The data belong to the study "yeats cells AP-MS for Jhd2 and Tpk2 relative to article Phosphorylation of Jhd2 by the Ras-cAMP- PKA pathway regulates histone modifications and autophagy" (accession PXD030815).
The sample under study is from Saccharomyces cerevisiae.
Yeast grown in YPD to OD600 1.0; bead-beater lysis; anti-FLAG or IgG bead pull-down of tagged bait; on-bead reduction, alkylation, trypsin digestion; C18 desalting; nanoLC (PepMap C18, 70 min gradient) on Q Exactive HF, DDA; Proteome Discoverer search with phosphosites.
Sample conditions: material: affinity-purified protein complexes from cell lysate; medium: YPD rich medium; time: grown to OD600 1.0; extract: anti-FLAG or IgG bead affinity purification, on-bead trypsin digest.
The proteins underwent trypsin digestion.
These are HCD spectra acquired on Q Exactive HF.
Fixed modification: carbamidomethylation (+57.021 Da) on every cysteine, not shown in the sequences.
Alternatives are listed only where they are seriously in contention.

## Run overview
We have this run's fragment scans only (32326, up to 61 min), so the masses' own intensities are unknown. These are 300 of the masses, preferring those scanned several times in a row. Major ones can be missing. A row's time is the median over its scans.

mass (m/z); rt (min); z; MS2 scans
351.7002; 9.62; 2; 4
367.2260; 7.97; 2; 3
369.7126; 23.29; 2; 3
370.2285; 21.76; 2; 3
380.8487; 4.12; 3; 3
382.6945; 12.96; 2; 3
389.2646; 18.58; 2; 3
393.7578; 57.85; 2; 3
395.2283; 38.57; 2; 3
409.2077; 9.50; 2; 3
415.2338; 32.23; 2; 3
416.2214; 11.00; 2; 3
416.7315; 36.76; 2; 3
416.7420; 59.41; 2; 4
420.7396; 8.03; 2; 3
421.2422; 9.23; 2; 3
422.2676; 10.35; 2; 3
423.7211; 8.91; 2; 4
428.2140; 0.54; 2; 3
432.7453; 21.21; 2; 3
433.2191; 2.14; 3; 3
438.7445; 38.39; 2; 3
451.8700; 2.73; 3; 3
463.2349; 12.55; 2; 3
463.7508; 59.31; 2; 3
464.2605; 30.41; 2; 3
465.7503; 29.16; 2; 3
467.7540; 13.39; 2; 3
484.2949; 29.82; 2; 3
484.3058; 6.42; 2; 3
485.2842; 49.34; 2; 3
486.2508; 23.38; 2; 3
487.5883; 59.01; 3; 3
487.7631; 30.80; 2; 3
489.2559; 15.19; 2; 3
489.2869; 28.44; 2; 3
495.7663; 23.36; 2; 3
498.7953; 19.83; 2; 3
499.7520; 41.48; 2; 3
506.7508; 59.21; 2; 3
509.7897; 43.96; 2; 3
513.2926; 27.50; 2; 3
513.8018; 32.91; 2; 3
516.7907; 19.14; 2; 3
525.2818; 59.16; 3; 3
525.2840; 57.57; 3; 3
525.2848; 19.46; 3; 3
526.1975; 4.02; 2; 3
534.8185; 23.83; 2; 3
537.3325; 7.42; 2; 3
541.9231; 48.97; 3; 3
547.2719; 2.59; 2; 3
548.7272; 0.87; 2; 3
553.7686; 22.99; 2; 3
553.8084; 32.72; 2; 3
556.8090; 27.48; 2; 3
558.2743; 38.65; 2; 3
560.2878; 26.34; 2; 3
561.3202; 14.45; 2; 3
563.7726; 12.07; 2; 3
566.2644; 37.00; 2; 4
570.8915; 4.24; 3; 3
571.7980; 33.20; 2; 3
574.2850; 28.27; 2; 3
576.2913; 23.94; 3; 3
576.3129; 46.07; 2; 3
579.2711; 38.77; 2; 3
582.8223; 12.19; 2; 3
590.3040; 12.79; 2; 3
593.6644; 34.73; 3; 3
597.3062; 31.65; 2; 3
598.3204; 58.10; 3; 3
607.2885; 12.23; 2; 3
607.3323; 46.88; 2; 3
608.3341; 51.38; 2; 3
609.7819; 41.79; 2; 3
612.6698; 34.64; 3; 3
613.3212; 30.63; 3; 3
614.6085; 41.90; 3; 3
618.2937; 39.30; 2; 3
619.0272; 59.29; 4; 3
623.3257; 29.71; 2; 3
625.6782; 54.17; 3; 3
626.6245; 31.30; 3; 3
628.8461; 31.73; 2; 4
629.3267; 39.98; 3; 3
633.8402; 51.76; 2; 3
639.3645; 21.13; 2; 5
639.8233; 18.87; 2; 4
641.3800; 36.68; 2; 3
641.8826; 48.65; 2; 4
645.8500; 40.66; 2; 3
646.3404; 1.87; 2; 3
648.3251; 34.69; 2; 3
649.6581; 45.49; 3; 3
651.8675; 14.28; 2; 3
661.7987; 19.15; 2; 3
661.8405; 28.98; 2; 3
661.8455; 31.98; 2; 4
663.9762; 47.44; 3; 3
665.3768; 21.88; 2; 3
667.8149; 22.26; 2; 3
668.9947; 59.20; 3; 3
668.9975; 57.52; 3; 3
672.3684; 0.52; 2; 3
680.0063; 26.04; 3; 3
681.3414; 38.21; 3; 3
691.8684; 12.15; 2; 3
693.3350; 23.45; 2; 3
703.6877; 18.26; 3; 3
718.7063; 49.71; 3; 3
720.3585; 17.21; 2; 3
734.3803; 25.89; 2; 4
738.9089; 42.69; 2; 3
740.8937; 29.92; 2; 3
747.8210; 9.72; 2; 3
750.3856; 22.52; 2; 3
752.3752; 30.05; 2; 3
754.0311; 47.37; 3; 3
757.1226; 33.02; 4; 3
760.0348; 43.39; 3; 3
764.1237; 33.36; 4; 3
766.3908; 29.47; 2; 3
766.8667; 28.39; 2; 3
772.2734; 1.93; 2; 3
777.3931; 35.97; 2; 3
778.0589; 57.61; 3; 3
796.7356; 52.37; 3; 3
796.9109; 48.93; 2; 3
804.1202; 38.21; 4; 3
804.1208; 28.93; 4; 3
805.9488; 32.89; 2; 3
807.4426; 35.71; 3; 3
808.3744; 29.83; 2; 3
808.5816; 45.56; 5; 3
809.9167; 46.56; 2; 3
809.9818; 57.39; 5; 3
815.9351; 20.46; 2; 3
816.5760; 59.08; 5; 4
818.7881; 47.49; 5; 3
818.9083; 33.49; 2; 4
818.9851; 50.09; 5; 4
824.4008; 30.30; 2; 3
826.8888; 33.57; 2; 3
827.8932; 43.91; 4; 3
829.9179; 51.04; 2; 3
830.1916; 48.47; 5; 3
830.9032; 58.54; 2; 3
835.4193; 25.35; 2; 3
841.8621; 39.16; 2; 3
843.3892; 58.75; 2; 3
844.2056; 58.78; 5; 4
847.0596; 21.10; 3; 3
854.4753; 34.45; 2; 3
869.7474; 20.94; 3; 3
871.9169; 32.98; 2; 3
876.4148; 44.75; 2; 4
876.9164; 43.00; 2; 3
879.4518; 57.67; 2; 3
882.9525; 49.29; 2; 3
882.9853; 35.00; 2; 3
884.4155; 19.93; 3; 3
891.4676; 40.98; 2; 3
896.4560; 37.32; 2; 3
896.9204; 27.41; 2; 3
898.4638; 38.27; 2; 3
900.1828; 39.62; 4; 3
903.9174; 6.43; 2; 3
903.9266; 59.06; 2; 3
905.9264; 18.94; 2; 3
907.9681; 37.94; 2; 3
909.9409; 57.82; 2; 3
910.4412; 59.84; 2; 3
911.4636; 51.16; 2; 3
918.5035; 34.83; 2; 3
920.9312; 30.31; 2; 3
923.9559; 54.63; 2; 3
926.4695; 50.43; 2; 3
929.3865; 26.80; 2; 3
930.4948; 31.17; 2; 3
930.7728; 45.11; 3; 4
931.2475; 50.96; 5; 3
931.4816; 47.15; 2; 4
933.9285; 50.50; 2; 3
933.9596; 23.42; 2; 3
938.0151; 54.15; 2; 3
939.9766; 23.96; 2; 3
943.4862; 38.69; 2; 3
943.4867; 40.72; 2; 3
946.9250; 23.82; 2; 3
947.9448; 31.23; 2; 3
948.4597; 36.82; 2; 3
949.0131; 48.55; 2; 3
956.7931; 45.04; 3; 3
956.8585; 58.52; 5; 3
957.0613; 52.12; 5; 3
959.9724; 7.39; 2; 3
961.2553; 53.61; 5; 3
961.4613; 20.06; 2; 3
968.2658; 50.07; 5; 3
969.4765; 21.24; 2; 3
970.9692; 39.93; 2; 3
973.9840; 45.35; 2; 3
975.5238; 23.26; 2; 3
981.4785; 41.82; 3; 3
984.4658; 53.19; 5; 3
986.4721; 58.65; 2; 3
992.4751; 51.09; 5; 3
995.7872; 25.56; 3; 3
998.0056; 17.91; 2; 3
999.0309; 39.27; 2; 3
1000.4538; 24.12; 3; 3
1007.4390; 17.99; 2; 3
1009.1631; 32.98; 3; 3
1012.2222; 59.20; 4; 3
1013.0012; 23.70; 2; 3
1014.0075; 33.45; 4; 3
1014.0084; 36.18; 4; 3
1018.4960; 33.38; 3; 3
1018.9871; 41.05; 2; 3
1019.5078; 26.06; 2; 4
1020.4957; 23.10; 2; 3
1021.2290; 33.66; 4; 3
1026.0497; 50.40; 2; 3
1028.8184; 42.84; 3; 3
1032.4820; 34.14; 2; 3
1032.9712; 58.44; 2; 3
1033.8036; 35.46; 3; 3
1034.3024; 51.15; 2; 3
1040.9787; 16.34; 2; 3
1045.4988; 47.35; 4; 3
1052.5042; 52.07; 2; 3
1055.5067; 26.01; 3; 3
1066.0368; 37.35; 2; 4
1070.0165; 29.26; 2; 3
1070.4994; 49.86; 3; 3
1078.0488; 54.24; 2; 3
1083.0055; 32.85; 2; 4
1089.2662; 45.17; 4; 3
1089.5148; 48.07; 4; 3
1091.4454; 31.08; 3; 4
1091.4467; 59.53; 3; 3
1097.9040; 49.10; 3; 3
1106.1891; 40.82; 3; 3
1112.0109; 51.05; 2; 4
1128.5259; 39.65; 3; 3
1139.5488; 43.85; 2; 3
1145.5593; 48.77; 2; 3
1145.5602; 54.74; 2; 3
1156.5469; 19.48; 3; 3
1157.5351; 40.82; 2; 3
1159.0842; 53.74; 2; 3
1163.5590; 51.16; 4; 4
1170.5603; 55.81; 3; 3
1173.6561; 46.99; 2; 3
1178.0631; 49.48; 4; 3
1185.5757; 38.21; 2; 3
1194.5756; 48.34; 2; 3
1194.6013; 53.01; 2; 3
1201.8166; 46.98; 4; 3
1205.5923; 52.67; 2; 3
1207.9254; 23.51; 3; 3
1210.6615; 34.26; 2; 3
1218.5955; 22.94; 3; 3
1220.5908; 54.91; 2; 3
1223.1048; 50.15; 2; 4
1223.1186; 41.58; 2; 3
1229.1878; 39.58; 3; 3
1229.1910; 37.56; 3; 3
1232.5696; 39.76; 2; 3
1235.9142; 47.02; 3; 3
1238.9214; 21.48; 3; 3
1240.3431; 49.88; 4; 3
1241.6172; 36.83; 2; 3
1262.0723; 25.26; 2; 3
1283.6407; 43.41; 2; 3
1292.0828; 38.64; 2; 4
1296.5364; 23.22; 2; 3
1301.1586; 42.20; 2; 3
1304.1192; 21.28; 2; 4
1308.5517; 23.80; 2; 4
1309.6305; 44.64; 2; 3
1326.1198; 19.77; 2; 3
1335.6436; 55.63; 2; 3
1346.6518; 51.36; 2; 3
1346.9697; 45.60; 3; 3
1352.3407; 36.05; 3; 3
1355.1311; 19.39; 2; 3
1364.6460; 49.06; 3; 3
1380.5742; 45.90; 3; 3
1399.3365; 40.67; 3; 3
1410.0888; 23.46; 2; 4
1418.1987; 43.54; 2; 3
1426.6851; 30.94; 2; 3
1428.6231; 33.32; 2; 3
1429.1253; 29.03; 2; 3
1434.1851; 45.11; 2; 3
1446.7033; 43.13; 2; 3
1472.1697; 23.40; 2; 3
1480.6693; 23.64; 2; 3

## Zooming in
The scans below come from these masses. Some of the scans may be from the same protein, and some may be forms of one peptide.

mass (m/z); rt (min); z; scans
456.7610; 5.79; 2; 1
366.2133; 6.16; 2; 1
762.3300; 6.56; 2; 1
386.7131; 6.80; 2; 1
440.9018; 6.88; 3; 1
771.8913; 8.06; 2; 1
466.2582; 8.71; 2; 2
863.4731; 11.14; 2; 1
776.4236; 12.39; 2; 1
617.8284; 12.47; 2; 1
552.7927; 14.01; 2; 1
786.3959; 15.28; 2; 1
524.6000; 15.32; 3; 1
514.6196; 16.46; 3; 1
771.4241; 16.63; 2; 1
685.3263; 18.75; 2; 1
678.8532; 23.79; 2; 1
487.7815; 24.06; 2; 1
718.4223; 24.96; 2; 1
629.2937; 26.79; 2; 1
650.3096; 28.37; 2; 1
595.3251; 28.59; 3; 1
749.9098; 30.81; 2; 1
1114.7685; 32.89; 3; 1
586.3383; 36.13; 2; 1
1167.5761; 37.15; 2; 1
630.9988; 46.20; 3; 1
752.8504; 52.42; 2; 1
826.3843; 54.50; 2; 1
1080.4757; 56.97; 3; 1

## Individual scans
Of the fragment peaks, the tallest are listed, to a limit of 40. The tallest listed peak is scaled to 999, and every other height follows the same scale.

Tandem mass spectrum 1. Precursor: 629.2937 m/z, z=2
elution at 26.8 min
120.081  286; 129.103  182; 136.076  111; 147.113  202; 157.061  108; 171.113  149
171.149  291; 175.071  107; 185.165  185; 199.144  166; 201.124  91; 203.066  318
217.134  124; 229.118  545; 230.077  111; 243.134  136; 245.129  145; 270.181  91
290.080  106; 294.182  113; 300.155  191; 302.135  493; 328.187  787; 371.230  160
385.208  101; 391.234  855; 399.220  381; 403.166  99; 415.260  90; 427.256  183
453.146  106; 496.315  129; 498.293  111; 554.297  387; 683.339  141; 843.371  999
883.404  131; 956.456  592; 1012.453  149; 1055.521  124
Fragment assignments: y1 = 147.113, y2 = 294.182, y3 = 391.234, y4 = 554.297, y5 = 683.339, y6 = 843.371, y7 = 956.456, y8 = 1055.521, b2 = 203.066, b3 = 302.135, y1-H2O = 129.103, a2 = 175.071, int(PF-CO) = 217.134, int(PF) = 245.129, int(CE) = 290.080, int(DVI) = 328.187, int(ICE) = 403.166, int(CEY) = 453.146, F immonium = 120.081, Y immonium = 136.076
Matches:
#1 SDVICEYPFK | firm, 99%

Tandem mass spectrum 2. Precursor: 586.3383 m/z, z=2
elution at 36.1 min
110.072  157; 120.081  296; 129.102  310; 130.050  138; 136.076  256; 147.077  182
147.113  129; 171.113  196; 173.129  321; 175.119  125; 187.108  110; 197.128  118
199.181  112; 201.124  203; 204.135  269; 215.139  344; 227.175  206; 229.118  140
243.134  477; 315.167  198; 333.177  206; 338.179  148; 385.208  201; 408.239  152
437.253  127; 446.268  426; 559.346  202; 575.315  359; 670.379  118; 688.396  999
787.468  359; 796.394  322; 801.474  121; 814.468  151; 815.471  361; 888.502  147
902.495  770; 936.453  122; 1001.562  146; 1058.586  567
Fragment assignments: y1 = 175.119, y4 = 446.268, y5 = 575.315, y6 = 688.396, y7 = 787.468, y8 = 902.495, y9 = 1001.562, y10 = 1058.586, b2 = 171.113, b4 = 385.208, int(TL-H2O) = 197.128, int(TL) = 215.139, int(LE) = 243.134
Matches:
#1 IGVDVLEGTLR | firm, 99%

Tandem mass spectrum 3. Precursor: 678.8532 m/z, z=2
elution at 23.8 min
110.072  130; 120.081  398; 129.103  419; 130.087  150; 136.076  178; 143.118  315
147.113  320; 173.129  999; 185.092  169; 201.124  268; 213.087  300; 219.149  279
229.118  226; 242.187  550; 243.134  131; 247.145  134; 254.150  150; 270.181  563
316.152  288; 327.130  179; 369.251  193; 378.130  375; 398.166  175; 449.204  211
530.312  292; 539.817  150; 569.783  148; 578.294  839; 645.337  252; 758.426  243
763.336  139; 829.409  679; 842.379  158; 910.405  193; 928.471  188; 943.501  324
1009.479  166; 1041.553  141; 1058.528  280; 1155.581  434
Fragment assignments: y7 = 829.409, y8 = 928.471, y9 = 1041.553, b3 = 316.152
Matches:
#1 TDVIVPEEGELR | tentative, 60%

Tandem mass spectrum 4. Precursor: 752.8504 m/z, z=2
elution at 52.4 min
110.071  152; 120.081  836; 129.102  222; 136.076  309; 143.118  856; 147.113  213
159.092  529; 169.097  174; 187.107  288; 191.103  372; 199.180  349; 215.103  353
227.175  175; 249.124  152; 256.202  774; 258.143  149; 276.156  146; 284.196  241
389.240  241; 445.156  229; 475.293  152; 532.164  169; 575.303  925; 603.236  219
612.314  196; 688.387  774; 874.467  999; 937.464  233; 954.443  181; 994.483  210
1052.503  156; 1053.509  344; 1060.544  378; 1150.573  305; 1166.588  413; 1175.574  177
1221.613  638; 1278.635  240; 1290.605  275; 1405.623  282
Fragment assignments: y1 = 147.113, y2 = 276.156, y3 = 389.240, y5 = 575.303, y6 = 688.387, y7 = 874.467, y8 = 1060.544, y9 = 1175.574, y10 = 1290.605, y11 = 1405.623, b2 = 215.103, b4 = 445.156, y1-H2O = 129.102, y2-H2O = 258.143, a2 = 187.107, int(DDDW) = 532.164, W immonium = 159.092
Matches:
#1 VDDDWWLGELEK | firm, 99%

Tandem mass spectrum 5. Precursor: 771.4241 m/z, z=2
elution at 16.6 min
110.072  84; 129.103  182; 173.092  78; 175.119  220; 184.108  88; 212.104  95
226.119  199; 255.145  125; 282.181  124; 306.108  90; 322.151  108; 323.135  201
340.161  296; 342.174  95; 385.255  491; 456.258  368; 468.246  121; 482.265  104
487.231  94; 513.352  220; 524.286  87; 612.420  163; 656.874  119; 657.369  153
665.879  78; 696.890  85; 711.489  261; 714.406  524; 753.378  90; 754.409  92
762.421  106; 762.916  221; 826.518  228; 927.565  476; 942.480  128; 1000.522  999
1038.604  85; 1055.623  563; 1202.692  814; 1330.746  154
Fragment assignments: y1 = 175.119, y3 = 385.255, y4 = 513.352, y5 = 612.420, y6 = 711.489, y7 = 826.518, y8 = 927.565, y9 = 1055.623, y10 = 1202.692, y11 = 1330.746, y11²⁺ = 665.879, y12²⁺ = 714.406, b2 = 212.104, b3 = 340.161, b4 = 487.231, y9-NH3 = 1038.604, y11-H2O²⁺ = 656.874, y11-NH3²⁺ = 657.369, b3-H2O = 322.151, b3-NH3 = 323.135, a2 = 184.108, precursor-H2O²⁺ = 762.421, precursor-NH3²⁺ = 762.916, int(PQ) = 226.119
Matches:
#1 NPQFQTDVVKPLR | firm, 99%

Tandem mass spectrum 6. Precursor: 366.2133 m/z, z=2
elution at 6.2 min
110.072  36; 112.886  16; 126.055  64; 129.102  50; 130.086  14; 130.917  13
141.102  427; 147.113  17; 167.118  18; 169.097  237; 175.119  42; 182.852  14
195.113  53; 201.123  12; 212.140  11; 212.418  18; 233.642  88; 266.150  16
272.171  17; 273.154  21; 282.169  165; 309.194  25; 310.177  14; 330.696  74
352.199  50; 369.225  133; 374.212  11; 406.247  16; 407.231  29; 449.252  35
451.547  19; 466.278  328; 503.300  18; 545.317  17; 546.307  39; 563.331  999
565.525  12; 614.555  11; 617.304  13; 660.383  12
Fragment assignments: y1 = 175.119, y2 = 272.171, y3 = 369.225, y4 = 466.278, y4²⁺ = 233.642, y5 = 563.331, y5²⁺ = 282.169, y6 = 660.383, y6²⁺ = 330.696, b2 = 169.097, b3 = 266.150, y3-NH3 = 352.199, y4-NH3 = 449.252, y5-NH3 = 546.307, a2 = 141.102, int(PP-CO) = 167.118, int(PP) = 195.113
Matches:
#1 APPPPPR | firm, 99%

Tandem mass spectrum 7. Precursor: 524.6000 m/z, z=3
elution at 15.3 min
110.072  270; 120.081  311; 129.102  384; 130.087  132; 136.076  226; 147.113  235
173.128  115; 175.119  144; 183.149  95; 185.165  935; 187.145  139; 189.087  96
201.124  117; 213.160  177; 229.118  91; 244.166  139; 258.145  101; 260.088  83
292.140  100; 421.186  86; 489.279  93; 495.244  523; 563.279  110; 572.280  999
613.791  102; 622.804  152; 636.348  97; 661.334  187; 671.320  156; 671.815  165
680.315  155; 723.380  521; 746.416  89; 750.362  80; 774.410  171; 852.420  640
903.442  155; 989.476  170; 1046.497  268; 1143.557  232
Fragment assignments: y1 = 175.119, y4 = 489.279, y5 = 636.348, y6 = 723.380, y7 = 852.420, y8 = 989.476, y8²⁺ = 495.244, y9 = 1046.497, y10 = 1143.557, y10²⁺ = 572.280, y11²⁺ = 622.804, y12²⁺ = 680.315, b2 = 213.160, y10-H2O²⁺ = 563.279, y11-H2O²⁺ = 613.791, y12-H2O²⁺ = 671.320, a2 = 185.165, int(ID-CO) = 201.124, int(ID) = 229.118, int(PGH) = 292.140, int(PGHE) = 421.186, H immonium = 110.072, F immonium = 120.081
Matches:
#1 VIDTPGHESFSNLR | firm, 99%

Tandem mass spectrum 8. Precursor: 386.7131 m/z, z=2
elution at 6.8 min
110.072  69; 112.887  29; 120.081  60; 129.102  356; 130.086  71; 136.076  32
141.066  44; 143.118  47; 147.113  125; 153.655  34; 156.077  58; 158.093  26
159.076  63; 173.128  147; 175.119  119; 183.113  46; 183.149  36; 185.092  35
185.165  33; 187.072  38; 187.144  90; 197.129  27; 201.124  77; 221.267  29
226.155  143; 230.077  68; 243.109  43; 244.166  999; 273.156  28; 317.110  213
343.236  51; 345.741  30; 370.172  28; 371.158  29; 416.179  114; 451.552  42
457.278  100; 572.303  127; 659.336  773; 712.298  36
Fragment assignments: y1 = 147.113, y2 = 244.166, y3 = 343.236, y4 = 457.278, y5 = 572.303, y6 = 659.336, b2 = 201.124, y1-H2O = 129.102, y1-NH3 = 130.086, y2-H2O = 226.155, b2-H2O = 183.113, a2 = 173.128, int(VP) = 197.129, int(DN) = 230.077, int(SDN) = 317.110, int(SDNV) = 416.179
Matches:
#1 ISDNVPK | firm, 99%

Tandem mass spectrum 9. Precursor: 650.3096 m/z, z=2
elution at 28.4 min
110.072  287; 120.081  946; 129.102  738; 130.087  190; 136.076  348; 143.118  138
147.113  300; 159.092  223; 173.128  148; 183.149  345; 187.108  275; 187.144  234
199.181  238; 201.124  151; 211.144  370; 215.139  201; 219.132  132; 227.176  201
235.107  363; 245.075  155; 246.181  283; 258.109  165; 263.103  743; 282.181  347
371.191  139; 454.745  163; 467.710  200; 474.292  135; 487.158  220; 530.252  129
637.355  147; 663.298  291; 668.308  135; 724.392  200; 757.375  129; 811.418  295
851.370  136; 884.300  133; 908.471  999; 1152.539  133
Fragment assignments: y1 = 147.113, y2 = 246.181, y4 = 474.292, y5 = 637.355, y6 = 724.392, y7 = 811.418, y8 = 908.471, y8²⁺ = 454.745, y10 = 1152.539, b2 = 263.103, y1-H2O = 129.102, y1-NH3 = 130.087, a2 = 235.107, int(DE) = 245.075, int(PSSYLD) = 663.298, F immonium = 120.081, Y immonium = 136.076
Matches:
#1 FDEPSSYLDVK | firm, 99%

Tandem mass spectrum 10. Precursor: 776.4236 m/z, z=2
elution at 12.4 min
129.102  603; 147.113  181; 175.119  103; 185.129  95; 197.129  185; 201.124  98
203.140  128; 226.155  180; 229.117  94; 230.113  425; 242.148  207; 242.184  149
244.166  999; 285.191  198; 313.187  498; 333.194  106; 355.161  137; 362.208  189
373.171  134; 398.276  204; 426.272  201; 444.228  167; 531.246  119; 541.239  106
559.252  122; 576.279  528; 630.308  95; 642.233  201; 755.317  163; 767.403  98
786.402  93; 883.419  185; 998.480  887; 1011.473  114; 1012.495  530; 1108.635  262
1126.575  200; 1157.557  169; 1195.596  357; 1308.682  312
Fragment assignments: y1 = 147.113, y2 = 244.166, y7 = 786.402, y9 = 998.480, y10 = 1126.575, b2 = 185.129, b3 = 242.148, b4 = 313.187, b5 = 426.272, b12 = 1195.596, b13 = 1308.682, y1-H2O = 129.102, y2-H2O = 226.155, y8-H2O = 883.419, a4 = 285.191, a5 = 398.276, int(DI-CO) = 201.124, int(DI) = 229.117, int(PDEGQD) = 642.233
Matches:
#1 LAGALKPDEGQDIPK | firm, 99%

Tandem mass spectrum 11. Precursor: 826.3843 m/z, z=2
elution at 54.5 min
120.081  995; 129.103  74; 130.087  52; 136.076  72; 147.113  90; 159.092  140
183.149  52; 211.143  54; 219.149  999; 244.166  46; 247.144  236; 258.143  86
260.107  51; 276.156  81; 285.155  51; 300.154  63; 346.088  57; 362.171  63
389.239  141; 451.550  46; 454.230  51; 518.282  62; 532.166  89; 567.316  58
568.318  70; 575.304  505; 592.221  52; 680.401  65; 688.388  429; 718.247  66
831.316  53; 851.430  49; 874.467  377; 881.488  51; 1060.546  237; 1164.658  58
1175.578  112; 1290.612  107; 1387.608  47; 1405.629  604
Against scan 4, the neutral mass is about 147.07 Da heavier. Shared peaks include scan 4's y3, y5, y6, y7, y8, y9, y10 and y11. Shifted by that mass: that scan's b2 to 362.171 (b3 here), b4 to 592.221 (b5 here).
Fragment assignments: y1 = 147.113, y2 = 276.156, y3 = 389.239, y4 = 518.282, y5 = 575.304, y6 = 688.388, y7 = 874.467, y8 = 1060.546, y9 = 1175.578, y10 = 1290.612, y11 = 1405.629, b2 = 247.144, b3 = 362.171, b5 = 592.221, y1-H2O = 129.103, y1-NH3 = 130.087, y2-H2O = 258.143, y11-H2O = 1387.608, a2 = 219.149, int(LGE) = 300.154, int(DDD) = 346.088, int(DDDW) = 532.166, F immonium = 120.081, W immonium = 159.092
Matches:
#1 FVDDDWWLGELEK | firm, 99%

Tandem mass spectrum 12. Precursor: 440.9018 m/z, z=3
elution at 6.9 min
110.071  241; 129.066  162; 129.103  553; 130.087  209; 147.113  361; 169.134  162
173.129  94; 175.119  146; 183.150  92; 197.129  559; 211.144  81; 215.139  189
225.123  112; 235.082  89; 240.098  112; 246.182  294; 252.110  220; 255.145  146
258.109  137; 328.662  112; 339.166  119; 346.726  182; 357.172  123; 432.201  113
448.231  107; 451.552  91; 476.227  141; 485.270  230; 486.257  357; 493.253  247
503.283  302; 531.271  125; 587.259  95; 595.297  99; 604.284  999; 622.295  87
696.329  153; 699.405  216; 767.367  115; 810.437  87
Fragment assignments: y1 = 147.113, y2 = 246.182, y4 = 503.283, y6 = 699.405, b5 = 622.295, y1-H2O = 129.103, y1-NH3 = 130.087, y4-H2O = 485.270, y4-NH3 = 486.257, y7-NH3 = 810.437, y9-NH3²⁺ = 531.271, b2-H2O = 225.123, b3-H2O = 339.166, b4-H2O = 476.227, b5-H2O = 604.284, a2 = 215.139, int(PV-CO) = 169.134, int(PV) = 197.129, int(QE-H2O) = 240.098, int(NH) = 252.110, int(QE) = 258.109, int(INHQ) = 493.253, H immonium = 110.071
Matches:
#1 EINHQPVQEVK | firm, 99%

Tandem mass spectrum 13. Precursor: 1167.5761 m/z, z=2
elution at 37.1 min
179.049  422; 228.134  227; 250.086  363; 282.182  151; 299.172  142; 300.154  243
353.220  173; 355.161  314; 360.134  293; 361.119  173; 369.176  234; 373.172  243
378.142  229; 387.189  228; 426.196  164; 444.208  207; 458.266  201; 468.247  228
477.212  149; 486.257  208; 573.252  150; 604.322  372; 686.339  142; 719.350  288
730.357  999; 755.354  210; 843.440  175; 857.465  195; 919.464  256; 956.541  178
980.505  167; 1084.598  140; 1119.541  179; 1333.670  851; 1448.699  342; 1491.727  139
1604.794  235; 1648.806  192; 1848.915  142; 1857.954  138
Fragment assignments: y1 = 179.049, y2 = 250.086, y3 = 378.142, y4 = 477.212, y7 = 730.357, y8 = 843.440, y9 = 980.505, y12 = 1333.670, y13 = 1448.699, y15 = 1648.806, b3 = 300.154, b4 = 387.189, b5 = 486.257, b7 = 686.339, b15 = 1604.794, b18 = 1857.954, y3-H2O = 360.134, y3-NH3 = 361.119, b4-H2O = 369.176, b5-H2O = 468.247, b8-H2O = 755.354, int(VQ) = 228.134, int(VQA) = 299.172, int(PGVV) = 353.220, int(ADSV) = 373.172, int(PQQHL) = 604.322
Matches:
#1 IADSVAESIDPQQHLPGVVQAC | firm, 99%

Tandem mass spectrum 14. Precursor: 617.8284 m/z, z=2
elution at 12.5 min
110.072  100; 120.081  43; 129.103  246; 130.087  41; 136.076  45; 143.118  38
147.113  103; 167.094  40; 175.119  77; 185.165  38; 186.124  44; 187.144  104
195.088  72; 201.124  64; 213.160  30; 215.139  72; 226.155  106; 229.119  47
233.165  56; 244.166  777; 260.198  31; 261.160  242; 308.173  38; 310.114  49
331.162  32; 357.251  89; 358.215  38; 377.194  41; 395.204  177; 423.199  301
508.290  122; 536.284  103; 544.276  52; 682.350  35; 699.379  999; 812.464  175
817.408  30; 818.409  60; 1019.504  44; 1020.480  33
Fragment assignments: y1 = 175.119, y6 = 699.379, y7 = 812.464, b2 = 229.119, b4 = 423.199, b5 = 536.284, y6-NH3 = 682.350, a2 = 201.124, a4 = 395.204, a5 = 508.290, int(GHI) = 308.173, int(DGH) = 310.114, H immonium = 110.072
Matches:
#1 LDGHIPAENLR | fair, 70%

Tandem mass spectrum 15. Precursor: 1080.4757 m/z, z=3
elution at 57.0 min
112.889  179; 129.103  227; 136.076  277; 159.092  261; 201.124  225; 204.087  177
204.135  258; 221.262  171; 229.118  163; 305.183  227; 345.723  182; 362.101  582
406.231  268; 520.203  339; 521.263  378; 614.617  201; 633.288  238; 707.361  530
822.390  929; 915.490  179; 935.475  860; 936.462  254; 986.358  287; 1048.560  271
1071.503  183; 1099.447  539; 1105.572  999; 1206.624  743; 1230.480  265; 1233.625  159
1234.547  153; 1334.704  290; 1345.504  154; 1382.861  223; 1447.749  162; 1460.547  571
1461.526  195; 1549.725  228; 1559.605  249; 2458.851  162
Fragment assignments: y2 = 204.135, y3 = 305.183, y4 = 406.231, y5 = 521.263, y7 = 707.361, y8 = 822.390, y9 = 935.475, y10 = 1048.560, y11 = 1105.572, y12 = 1206.624, b9 = 986.358, b10 = 1099.447, b11 = 1230.480, b12 = 1345.504, b13 = 1460.547, b14 = 1559.605, a2 = 129.103, int(DL-CO) = 201.124, int(DL) = 229.118, int(MDD) = 362.101
Matches:
#1 VGPEDDEDELMDDVMDDLTGLLDSVDTTGK | firm, 99%

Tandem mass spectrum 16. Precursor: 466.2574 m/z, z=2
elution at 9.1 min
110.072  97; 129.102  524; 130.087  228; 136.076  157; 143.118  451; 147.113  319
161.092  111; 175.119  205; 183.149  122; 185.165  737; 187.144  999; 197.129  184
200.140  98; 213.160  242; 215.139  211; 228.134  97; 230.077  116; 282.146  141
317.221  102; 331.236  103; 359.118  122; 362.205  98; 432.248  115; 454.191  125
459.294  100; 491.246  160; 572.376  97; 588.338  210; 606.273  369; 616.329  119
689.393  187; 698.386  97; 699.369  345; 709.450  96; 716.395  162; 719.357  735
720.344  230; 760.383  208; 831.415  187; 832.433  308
Fragment assignments: y1 = 147.113, y3 = 362.205, y4 = 491.246, y5 = 606.273, y6 = 719.357, b2 = 213.160, y1-H2O = 129.102, y1-NH3 = 130.087, a2 = 185.165, int(DEN) = 359.118
Matches:
#1 VLIDENTK | fair, 75%
#2 VLLDESQK | speculative, 20%
More than one sequence is compatible with the scan.

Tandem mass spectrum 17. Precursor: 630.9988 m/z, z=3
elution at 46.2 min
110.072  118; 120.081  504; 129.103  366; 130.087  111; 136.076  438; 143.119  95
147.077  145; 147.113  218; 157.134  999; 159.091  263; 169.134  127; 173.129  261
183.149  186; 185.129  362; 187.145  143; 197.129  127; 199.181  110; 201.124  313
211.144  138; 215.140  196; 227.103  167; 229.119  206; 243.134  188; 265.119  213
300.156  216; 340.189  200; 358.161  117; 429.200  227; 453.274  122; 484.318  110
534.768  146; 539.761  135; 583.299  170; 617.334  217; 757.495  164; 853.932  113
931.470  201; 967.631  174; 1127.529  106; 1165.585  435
Fragment assignments: y1 = 147.113, y5 = 617.334, y8 = 931.470, y9²⁺ = 534.768, y10 = 1165.585, y10²⁺ = 583.299, y15²⁺ = 853.932, b2 = 185.129, y1-H2O = 129.103, y1-NH3 = 130.087, a2 = 157.134, int(IAD) = 300.156, int(ELP) = 340.189, int(DIE) = 358.161, int(ADIE) = 429.200, int(IELP) = 453.274, H immonium = 110.072, W immonium = 159.091
Matches:
#1 AIADIELPHGAWPELMK | good, 90%

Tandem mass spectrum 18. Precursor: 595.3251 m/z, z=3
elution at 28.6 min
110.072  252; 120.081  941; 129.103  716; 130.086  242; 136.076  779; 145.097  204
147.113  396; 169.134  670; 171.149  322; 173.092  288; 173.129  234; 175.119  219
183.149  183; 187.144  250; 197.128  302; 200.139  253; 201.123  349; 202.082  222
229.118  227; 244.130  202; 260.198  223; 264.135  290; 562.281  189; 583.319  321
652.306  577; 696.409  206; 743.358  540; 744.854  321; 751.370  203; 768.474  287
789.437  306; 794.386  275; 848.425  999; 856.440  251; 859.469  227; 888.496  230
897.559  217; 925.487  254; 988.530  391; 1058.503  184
Fragment assignments: y1 = 147.113, y5 = 583.319, y6 = 696.409, y7 = 859.469, y1-H2O = 129.103, y1-NH3 = 130.086, y2-H2O = 200.139, y2-NH3 = 201.123, H immonium = 110.072, Y immonium = 136.076
Matches:
#1 KLEQPSLEYLVEHAK | good, 90%

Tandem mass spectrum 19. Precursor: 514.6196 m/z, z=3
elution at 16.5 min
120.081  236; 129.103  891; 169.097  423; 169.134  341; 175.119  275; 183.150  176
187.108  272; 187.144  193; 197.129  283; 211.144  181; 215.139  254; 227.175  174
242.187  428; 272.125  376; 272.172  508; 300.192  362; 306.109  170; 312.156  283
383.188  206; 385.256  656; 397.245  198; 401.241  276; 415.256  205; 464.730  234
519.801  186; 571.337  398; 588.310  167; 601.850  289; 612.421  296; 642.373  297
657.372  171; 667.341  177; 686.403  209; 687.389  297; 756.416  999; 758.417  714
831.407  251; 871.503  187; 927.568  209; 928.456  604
Same neutral mass as scan 5, in a different charge state and at about the same time. Shared peaks include that scan's y1, y3, y5 and y8.
Fragment assignments: y1 = 175.119, y3 = 385.256, y5 = 612.421, y8 = 927.568, y10²⁺ = 601.850, y9-NH3²⁺ = 519.801, y11-NH3²⁺ = 657.372, F immonium = 120.081
Matches:
#1 NPQFQTDVVKPLR | fair, 80%

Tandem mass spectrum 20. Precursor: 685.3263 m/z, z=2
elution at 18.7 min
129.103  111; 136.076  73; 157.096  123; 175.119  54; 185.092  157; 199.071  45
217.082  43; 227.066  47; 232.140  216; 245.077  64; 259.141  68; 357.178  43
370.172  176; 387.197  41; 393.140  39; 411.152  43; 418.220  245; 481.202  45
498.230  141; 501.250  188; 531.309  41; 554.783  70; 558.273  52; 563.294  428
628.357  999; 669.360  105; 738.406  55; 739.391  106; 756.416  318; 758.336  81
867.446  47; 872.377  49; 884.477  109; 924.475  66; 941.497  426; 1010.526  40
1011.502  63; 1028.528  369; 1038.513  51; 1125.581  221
Fragment assignments: y1 = 175.119, y2 = 232.140, y3 = 418.220, y4 = 531.309, y5 = 628.357, y6 = 756.416, y7 = 884.477, y8 = 941.497, y9 = 1028.528, y10 = 1125.581, y10²⁺ = 563.294, b2 = 245.077, y6-NH3 = 739.391, y7-NH3 = 867.446, y8-NH3 = 924.475, y9-H2O = 1010.526, y9-NH3 = 1011.502, y10-NH3²⁺ = 554.783, b2-H2O = 227.066, b4-H2O = 411.152, a2 = 217.082, int(PS-CO) = 157.096, int(PS) = 185.092, int(PSGQ) = 370.172, int(PSGQQ) = 498.230
Matches:
#1 EDPSGQQPIWGR | firm, 99%

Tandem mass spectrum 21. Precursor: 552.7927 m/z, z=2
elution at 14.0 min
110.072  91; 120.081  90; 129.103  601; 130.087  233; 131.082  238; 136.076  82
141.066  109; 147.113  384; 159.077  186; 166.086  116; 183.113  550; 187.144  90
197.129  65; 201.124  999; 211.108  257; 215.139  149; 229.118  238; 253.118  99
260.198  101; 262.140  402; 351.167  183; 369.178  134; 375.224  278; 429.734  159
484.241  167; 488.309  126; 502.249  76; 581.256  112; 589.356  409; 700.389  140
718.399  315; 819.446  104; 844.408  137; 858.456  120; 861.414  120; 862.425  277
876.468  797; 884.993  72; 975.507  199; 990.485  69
Fragment assignments: y1 = 147.113, y2 = 262.140, y3 = 375.224, y4 = 488.309, y5 = 589.356, y6 = 718.399, y7 = 819.446, y8 = 876.468, b2 = 229.118, y1-H2O = 129.103, y1-NH3 = 130.087, y6-H2O = 700.389, y8-H2O = 858.456, y8-H2O²⁺ = 429.734, b2-H2O = 211.108, b4-H2O = 369.178, a2 = 201.124, int(GT-CO) = 131.082, int(GT-H2O) = 141.066, int(GT) = 159.077, int(TL-CO) = 187.144, int(TL-H2O) = 197.129, int(TL) = 215.139
Matches:
#1 EVGTETLIDK | firm, 99%

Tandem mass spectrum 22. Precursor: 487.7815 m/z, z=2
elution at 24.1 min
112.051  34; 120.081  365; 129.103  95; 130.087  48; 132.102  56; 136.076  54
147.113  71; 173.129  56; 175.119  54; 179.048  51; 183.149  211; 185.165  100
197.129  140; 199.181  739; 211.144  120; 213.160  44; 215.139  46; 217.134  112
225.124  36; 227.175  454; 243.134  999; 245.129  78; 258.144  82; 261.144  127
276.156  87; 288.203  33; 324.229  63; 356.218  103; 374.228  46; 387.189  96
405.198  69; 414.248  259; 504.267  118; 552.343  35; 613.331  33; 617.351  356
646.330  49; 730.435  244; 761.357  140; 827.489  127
Fragment assignments: y1 = 147.113, y2 = 276.156, y3 = 405.198, y4 = 504.267, y5 = 617.351, y6 = 730.435, y7 = 827.489, y7²⁺ = 414.248, b2 = 245.129, y1-H2O = 129.103, y1-NH3 = 130.087, y2-H2O = 258.144, y3-H2O = 387.189, a2 = 217.134, int(PIL) = 324.229, int(PILVE) = 552.343, F immonium = 120.081
Matches:
#1 FPILVEEK | firm, 99%

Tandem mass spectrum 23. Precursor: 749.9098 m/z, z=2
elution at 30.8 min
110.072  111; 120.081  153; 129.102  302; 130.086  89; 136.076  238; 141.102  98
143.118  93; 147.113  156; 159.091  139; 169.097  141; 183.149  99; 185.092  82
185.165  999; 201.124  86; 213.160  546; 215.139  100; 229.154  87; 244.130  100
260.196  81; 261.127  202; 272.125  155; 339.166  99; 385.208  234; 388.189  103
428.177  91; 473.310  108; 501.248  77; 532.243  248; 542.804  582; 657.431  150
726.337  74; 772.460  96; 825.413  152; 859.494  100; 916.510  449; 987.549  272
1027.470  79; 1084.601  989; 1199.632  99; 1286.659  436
Fragment assignments: y1 = 147.113, y2 = 260.196, y4 = 473.310, y6 = 657.431, y7 = 772.460, y8 = 859.494, y9 = 916.510, y10 = 987.549, y11 = 1084.601, y11²⁺ = 542.804, y12 = 1199.632, y13 = 1286.659, b2 = 213.160, y1-H2O = 129.102, y1-NH3 = 130.086, a2 = 185.165, int(PA-CO) = 141.102, int(PA) = 169.097, int(PAGSD) = 428.177
Matches:
#1 LVSDPAGSDALNVLK | firm, 99%

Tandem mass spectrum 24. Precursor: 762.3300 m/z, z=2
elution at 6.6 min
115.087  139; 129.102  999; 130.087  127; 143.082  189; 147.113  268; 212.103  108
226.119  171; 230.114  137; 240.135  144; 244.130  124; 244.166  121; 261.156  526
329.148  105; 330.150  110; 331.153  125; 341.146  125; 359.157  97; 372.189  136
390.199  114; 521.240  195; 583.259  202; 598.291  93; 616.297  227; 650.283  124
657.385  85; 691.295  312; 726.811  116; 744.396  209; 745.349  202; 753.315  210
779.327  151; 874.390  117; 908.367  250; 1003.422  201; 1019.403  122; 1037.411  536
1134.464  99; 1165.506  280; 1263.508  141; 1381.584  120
Fragment assignments: y1 = 147.113, y2 = 261.156, y3 = 390.199, y4 = 521.240, y5 = 650.283, y6 = 779.327, y7 = 908.367, y8 = 1037.411, y9 = 1165.506, y9²⁺ = 583.259, y11 = 1381.584, y11²⁺ = 691.295, y12²⁺ = 726.811, b2 = 143.082, b3 = 230.114, b4 = 359.157, b6 = 616.297, b9 = 1003.422, b10 = 1134.464, b11 = 1263.508, y1-H2O = 129.102, y1-NH3 = 130.087, y2-NH3 = 244.130, y3-H2O = 372.189, y8-H2O = 1019.403, b3-H2O = 212.103, b4-H2O = 341.146, a2 = 115.087
Matches:
#1 AASEKEEEEMENK | firm, 99%

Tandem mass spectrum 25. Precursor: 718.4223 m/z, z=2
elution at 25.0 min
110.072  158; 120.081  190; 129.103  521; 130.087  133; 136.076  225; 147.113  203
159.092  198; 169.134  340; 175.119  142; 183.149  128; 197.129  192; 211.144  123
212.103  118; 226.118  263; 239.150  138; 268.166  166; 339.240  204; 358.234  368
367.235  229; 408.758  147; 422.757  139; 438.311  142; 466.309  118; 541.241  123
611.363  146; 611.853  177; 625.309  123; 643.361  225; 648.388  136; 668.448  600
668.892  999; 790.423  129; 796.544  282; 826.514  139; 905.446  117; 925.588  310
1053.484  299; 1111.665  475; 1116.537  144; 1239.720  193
Fragment assignments: y1 = 175.119, y6 = 668.448, y7 = 796.544, y8 = 925.588, y9 = 1111.665, y10 = 1239.720, y11²⁺ = 668.892, b2 = 197.129, y10-H2O²⁺ = 611.363, y10-NH3²⁺ = 611.853, a2 = 169.134, int(PI-CO) = 183.149, int(PI) = 211.144, int(PQ) = 226.118, int(KPI) = 339.240, int(PQWE) = 541.241, W immonium = 159.092
Matches:
#1 VPQWEKPIIIGR | firm, 99%

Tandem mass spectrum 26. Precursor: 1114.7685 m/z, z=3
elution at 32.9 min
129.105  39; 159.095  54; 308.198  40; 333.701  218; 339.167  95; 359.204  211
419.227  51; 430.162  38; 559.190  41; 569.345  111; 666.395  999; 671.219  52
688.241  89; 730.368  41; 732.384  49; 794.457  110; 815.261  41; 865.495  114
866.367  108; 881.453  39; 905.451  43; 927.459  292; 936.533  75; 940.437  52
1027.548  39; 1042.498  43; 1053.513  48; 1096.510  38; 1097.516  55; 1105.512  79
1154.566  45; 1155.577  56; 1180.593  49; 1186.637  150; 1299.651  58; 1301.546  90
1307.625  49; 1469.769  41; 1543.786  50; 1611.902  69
Fragment assignments: y3 = 359.204, y5 = 569.345, y6 = 666.395, y6²⁺ = 333.701, y7 = 794.457, y8 = 865.495, y9 = 936.533, y11 = 1180.593, b4 = 430.162, b5 = 559.190, b6 = 688.241, b6-NH3 = 671.219, int(PPL) = 308.198
Matches:
#1 ADNEEEPEENDDDWDDDEDEAAQPPLPSR | good, 90%

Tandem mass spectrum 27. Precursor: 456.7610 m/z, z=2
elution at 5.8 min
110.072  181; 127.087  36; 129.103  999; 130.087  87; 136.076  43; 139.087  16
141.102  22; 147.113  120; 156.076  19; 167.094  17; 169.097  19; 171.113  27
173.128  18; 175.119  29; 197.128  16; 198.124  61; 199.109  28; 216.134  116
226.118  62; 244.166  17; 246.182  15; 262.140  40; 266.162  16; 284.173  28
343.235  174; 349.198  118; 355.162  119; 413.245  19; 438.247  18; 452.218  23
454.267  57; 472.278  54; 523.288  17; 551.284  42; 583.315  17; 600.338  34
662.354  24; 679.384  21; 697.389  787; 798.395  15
Fragment assignments: y1 = 147.113, y2 = 246.182, y3 = 343.235, y4 = 472.278, y5 = 600.338, y6 = 697.389, y6²⁺ = 349.198, y7²⁺ = 413.245, b2 = 216.134, y1-H2O = 129.103, y1-NH3 = 130.087, y4-H2O = 454.267, y5-NH3 = 583.315, y6-H2O = 679.384, b2-H2O = 198.124, b2-NH3 = 199.109, int(PV) = 197.128, int(PQ) = 226.118, int(PQE) = 355.162, int(PQEP) = 452.218, int(PQEPV) = 551.284
Matches:
#1 SKPQEPVK | firm, 99%

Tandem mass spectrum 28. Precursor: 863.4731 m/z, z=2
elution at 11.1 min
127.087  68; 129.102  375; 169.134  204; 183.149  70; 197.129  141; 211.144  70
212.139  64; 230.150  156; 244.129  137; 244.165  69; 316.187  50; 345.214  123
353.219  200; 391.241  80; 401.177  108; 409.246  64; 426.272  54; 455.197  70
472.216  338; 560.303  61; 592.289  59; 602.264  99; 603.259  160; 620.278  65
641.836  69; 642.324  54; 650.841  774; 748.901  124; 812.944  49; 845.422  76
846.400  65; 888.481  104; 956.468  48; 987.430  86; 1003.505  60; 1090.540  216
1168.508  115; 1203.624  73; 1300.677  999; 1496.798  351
Fragment assignments: y3 = 345.214, y5 = 560.303, y8 = 888.481, y9 = 1003.505, y10 = 1090.540, y11 = 1203.624, y12 = 1300.677, y12²⁺ = 650.841, y14 = 1496.798, y14²⁺ = 748.901, y15²⁺ = 812.944, b2 = 230.150, b4 = 426.272, y1-H2O = 129.102, y12-H2O²⁺ = 641.836, y12-NH3²⁺ = 642.324, b2-H2O = 212.139, b4-NH3 = 409.246, int(PV-CO) = 169.134, int(PL-CO) = 183.149, int(PV) = 197.129, int(PL) = 211.144
Matches:
#1 TKPVPLSDSQINTPTK | firm, 99%

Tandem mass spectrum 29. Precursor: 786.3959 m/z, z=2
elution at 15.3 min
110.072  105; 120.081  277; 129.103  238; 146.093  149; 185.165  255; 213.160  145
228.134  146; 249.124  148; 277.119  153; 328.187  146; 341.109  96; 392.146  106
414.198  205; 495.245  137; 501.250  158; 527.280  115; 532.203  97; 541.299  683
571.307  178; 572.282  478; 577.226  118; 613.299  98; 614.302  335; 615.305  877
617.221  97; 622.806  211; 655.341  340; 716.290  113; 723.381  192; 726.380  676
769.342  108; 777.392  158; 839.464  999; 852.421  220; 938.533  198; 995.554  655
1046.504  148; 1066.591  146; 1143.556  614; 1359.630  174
The same neutral mass as scan 7, at another charge and at about the same time. Recurring here: that scan's b2, y6, y7, y8²⁺, y9, y10, y10²⁺ and y11²⁺.
Fragment assignments: y6 = 723.381, y7 = 852.421, y8²⁺ = 495.245, y9 = 1046.504, y10 = 1143.556, y10²⁺ = 572.282, y11²⁺ = 622.806, y12 = 1359.630, b2 = 213.160, b3 = 328.187, a2 = 185.165, precursor-H2O²⁺ = 777.392, H immonium = 110.072, F immonium = 120.081
Matches:
#1 VIDTPGHESFSNLR | firm, 99%

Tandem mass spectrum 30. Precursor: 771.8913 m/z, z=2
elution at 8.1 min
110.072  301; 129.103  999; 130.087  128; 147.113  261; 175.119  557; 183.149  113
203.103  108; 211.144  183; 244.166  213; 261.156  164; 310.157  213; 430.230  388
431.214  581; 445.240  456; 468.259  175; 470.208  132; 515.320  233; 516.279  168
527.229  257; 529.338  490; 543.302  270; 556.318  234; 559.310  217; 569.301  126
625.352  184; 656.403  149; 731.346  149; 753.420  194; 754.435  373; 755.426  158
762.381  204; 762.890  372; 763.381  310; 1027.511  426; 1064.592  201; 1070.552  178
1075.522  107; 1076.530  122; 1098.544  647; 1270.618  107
Fragment assignments: y1 = 147.113, y2 = 261.156, y4 = 445.240, y5 = 516.279, y10 = 1075.522, b4 = 468.259, b5 = 569.301, b9 = 1027.511, b10 = 1098.544, y1-H2O = 129.103, y1-NH3 = 130.087, a10 = 1070.552, precursor-H2O²⁺ = 762.890, precursor-NH3²⁺ = 763.381, int(TEIS) = 431.214, y10 isotope = 1076.530
Matches:
#1 RPVDTEISEAPSNK | good, 90%

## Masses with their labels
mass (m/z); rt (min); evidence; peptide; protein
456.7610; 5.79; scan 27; SKPQEPVK; ABP1
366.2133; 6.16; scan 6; APPPPPR; ABP1 (or a close relative)
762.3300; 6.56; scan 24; AASEKEEEEMENK; ABP1
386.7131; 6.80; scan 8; ISDNVPK; PSA1
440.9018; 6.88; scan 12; EINHQPVQEVK; FUN12
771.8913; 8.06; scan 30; RPVDTEISEAPSNK; UBA2
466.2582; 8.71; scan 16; VLIDENTK (uncertain); KAP95, if the peptide is right
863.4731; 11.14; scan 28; TKPVPLSDSQINTPTK; UBA2
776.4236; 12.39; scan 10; LAGALKPDEGQDIPK; RLI1
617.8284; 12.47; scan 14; LDGHIPAENLR (uncertain); RLI1, if the peptide is right
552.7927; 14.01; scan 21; EVGTETLIDK; ERG13
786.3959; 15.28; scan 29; VIDTPGHESFSNLR; FUN12
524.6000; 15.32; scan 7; VIDTPGHESFSNLR; FUN12
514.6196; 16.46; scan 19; NPQFQTDVVKPLR (uncertain); RLI1, if the peptide is right
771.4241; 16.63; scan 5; NPQFQTDVVKPLR; RLI1
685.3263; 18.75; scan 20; EDPSGQQPIWGR; FUN12
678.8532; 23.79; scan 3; TDVIVPEEGELR (uncertain); IDP2, if the peptide is right
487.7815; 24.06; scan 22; FPILVEEK; PSA1
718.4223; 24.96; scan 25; VPQWEKPIIIGR; IDP2
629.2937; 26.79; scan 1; SDVICEYPFK; PSA1
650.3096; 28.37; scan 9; FDEPSSYLDVK; RLI1
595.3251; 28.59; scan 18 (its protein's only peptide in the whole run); KLEQPSLEYLVEHAK; NUM1 (rests on one peptide)
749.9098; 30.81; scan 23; LVSDPAGSDALNVLK; ERG13
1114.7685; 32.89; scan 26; ADNEEEPEENDDDWDDDEDEAAQPPLPSR; ABP1
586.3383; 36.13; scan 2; IGVDVLEGTLR; FUN12
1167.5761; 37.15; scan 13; IADSVAESIDPQQHLPGVVQAC; KAP95
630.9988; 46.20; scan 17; AIADIELPHGAWPELMK; KAP95
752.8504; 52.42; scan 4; VDDDWWLGELEK; ABP1
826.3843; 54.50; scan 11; FVDDDWWLGELEK; ABP1
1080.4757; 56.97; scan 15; VGPEDDEDELMDDVMDDLTGLLDSVDTTGK; FUN12

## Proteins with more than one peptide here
- Scans 1, 8 and 22: 3 peptides of Mannose-1-phosphate guanyltransferase (PSA1, P41940). These scans cover residues 109-118, 199-206 and 350-356 of its 361 residues.
- Scans 2, 7, 12, 15, 20 and 29: 5 peptides of Eukaryotic translation initiation factor 5B (FUN12, P39730). These scans cover residues 474-487, 724-753, 882-892, 921-931 and 944-955 of its 1002 residues.
- Scans 4, 6, 11, 24, 26 and 27: 6 peptides of Actin-binding protein (ABP1, P15891). These scans cover residues 363-375, 394-401, 426-454, 517-523 and 564-576 of its 592 residues. 1 of the peptides could also come from a close relative.
- Scans 5, 9 and 10: 3 peptides of Translation initiation factor RLI1 (RLI1, Q03195). These scans cover residues 245-255, 398-412 and 444-456 of its 608 residues. Scans 14 and 19 may belong here too.
- Scans 13 and 17: 2 peptides of Importin subunit beta-1 (KAP95, Q06142). These scans cover residues 121-137 and 438-459 of its 861 residues. Scan 16 may belong here too.
- Scans 21 and 23: 2 peptides of Hydroxymethylglutaryl-CoA synthase (ERG13, P54839). These scans cover residues 123-132 and 274-288 of its 491 residues.
- Scans 28 and 30: 2 peptides of Ubiquitin-activating enzyme E1-like (UBA2, P52488). These scans cover residues 276-291 and 606-619 of its 636 residues.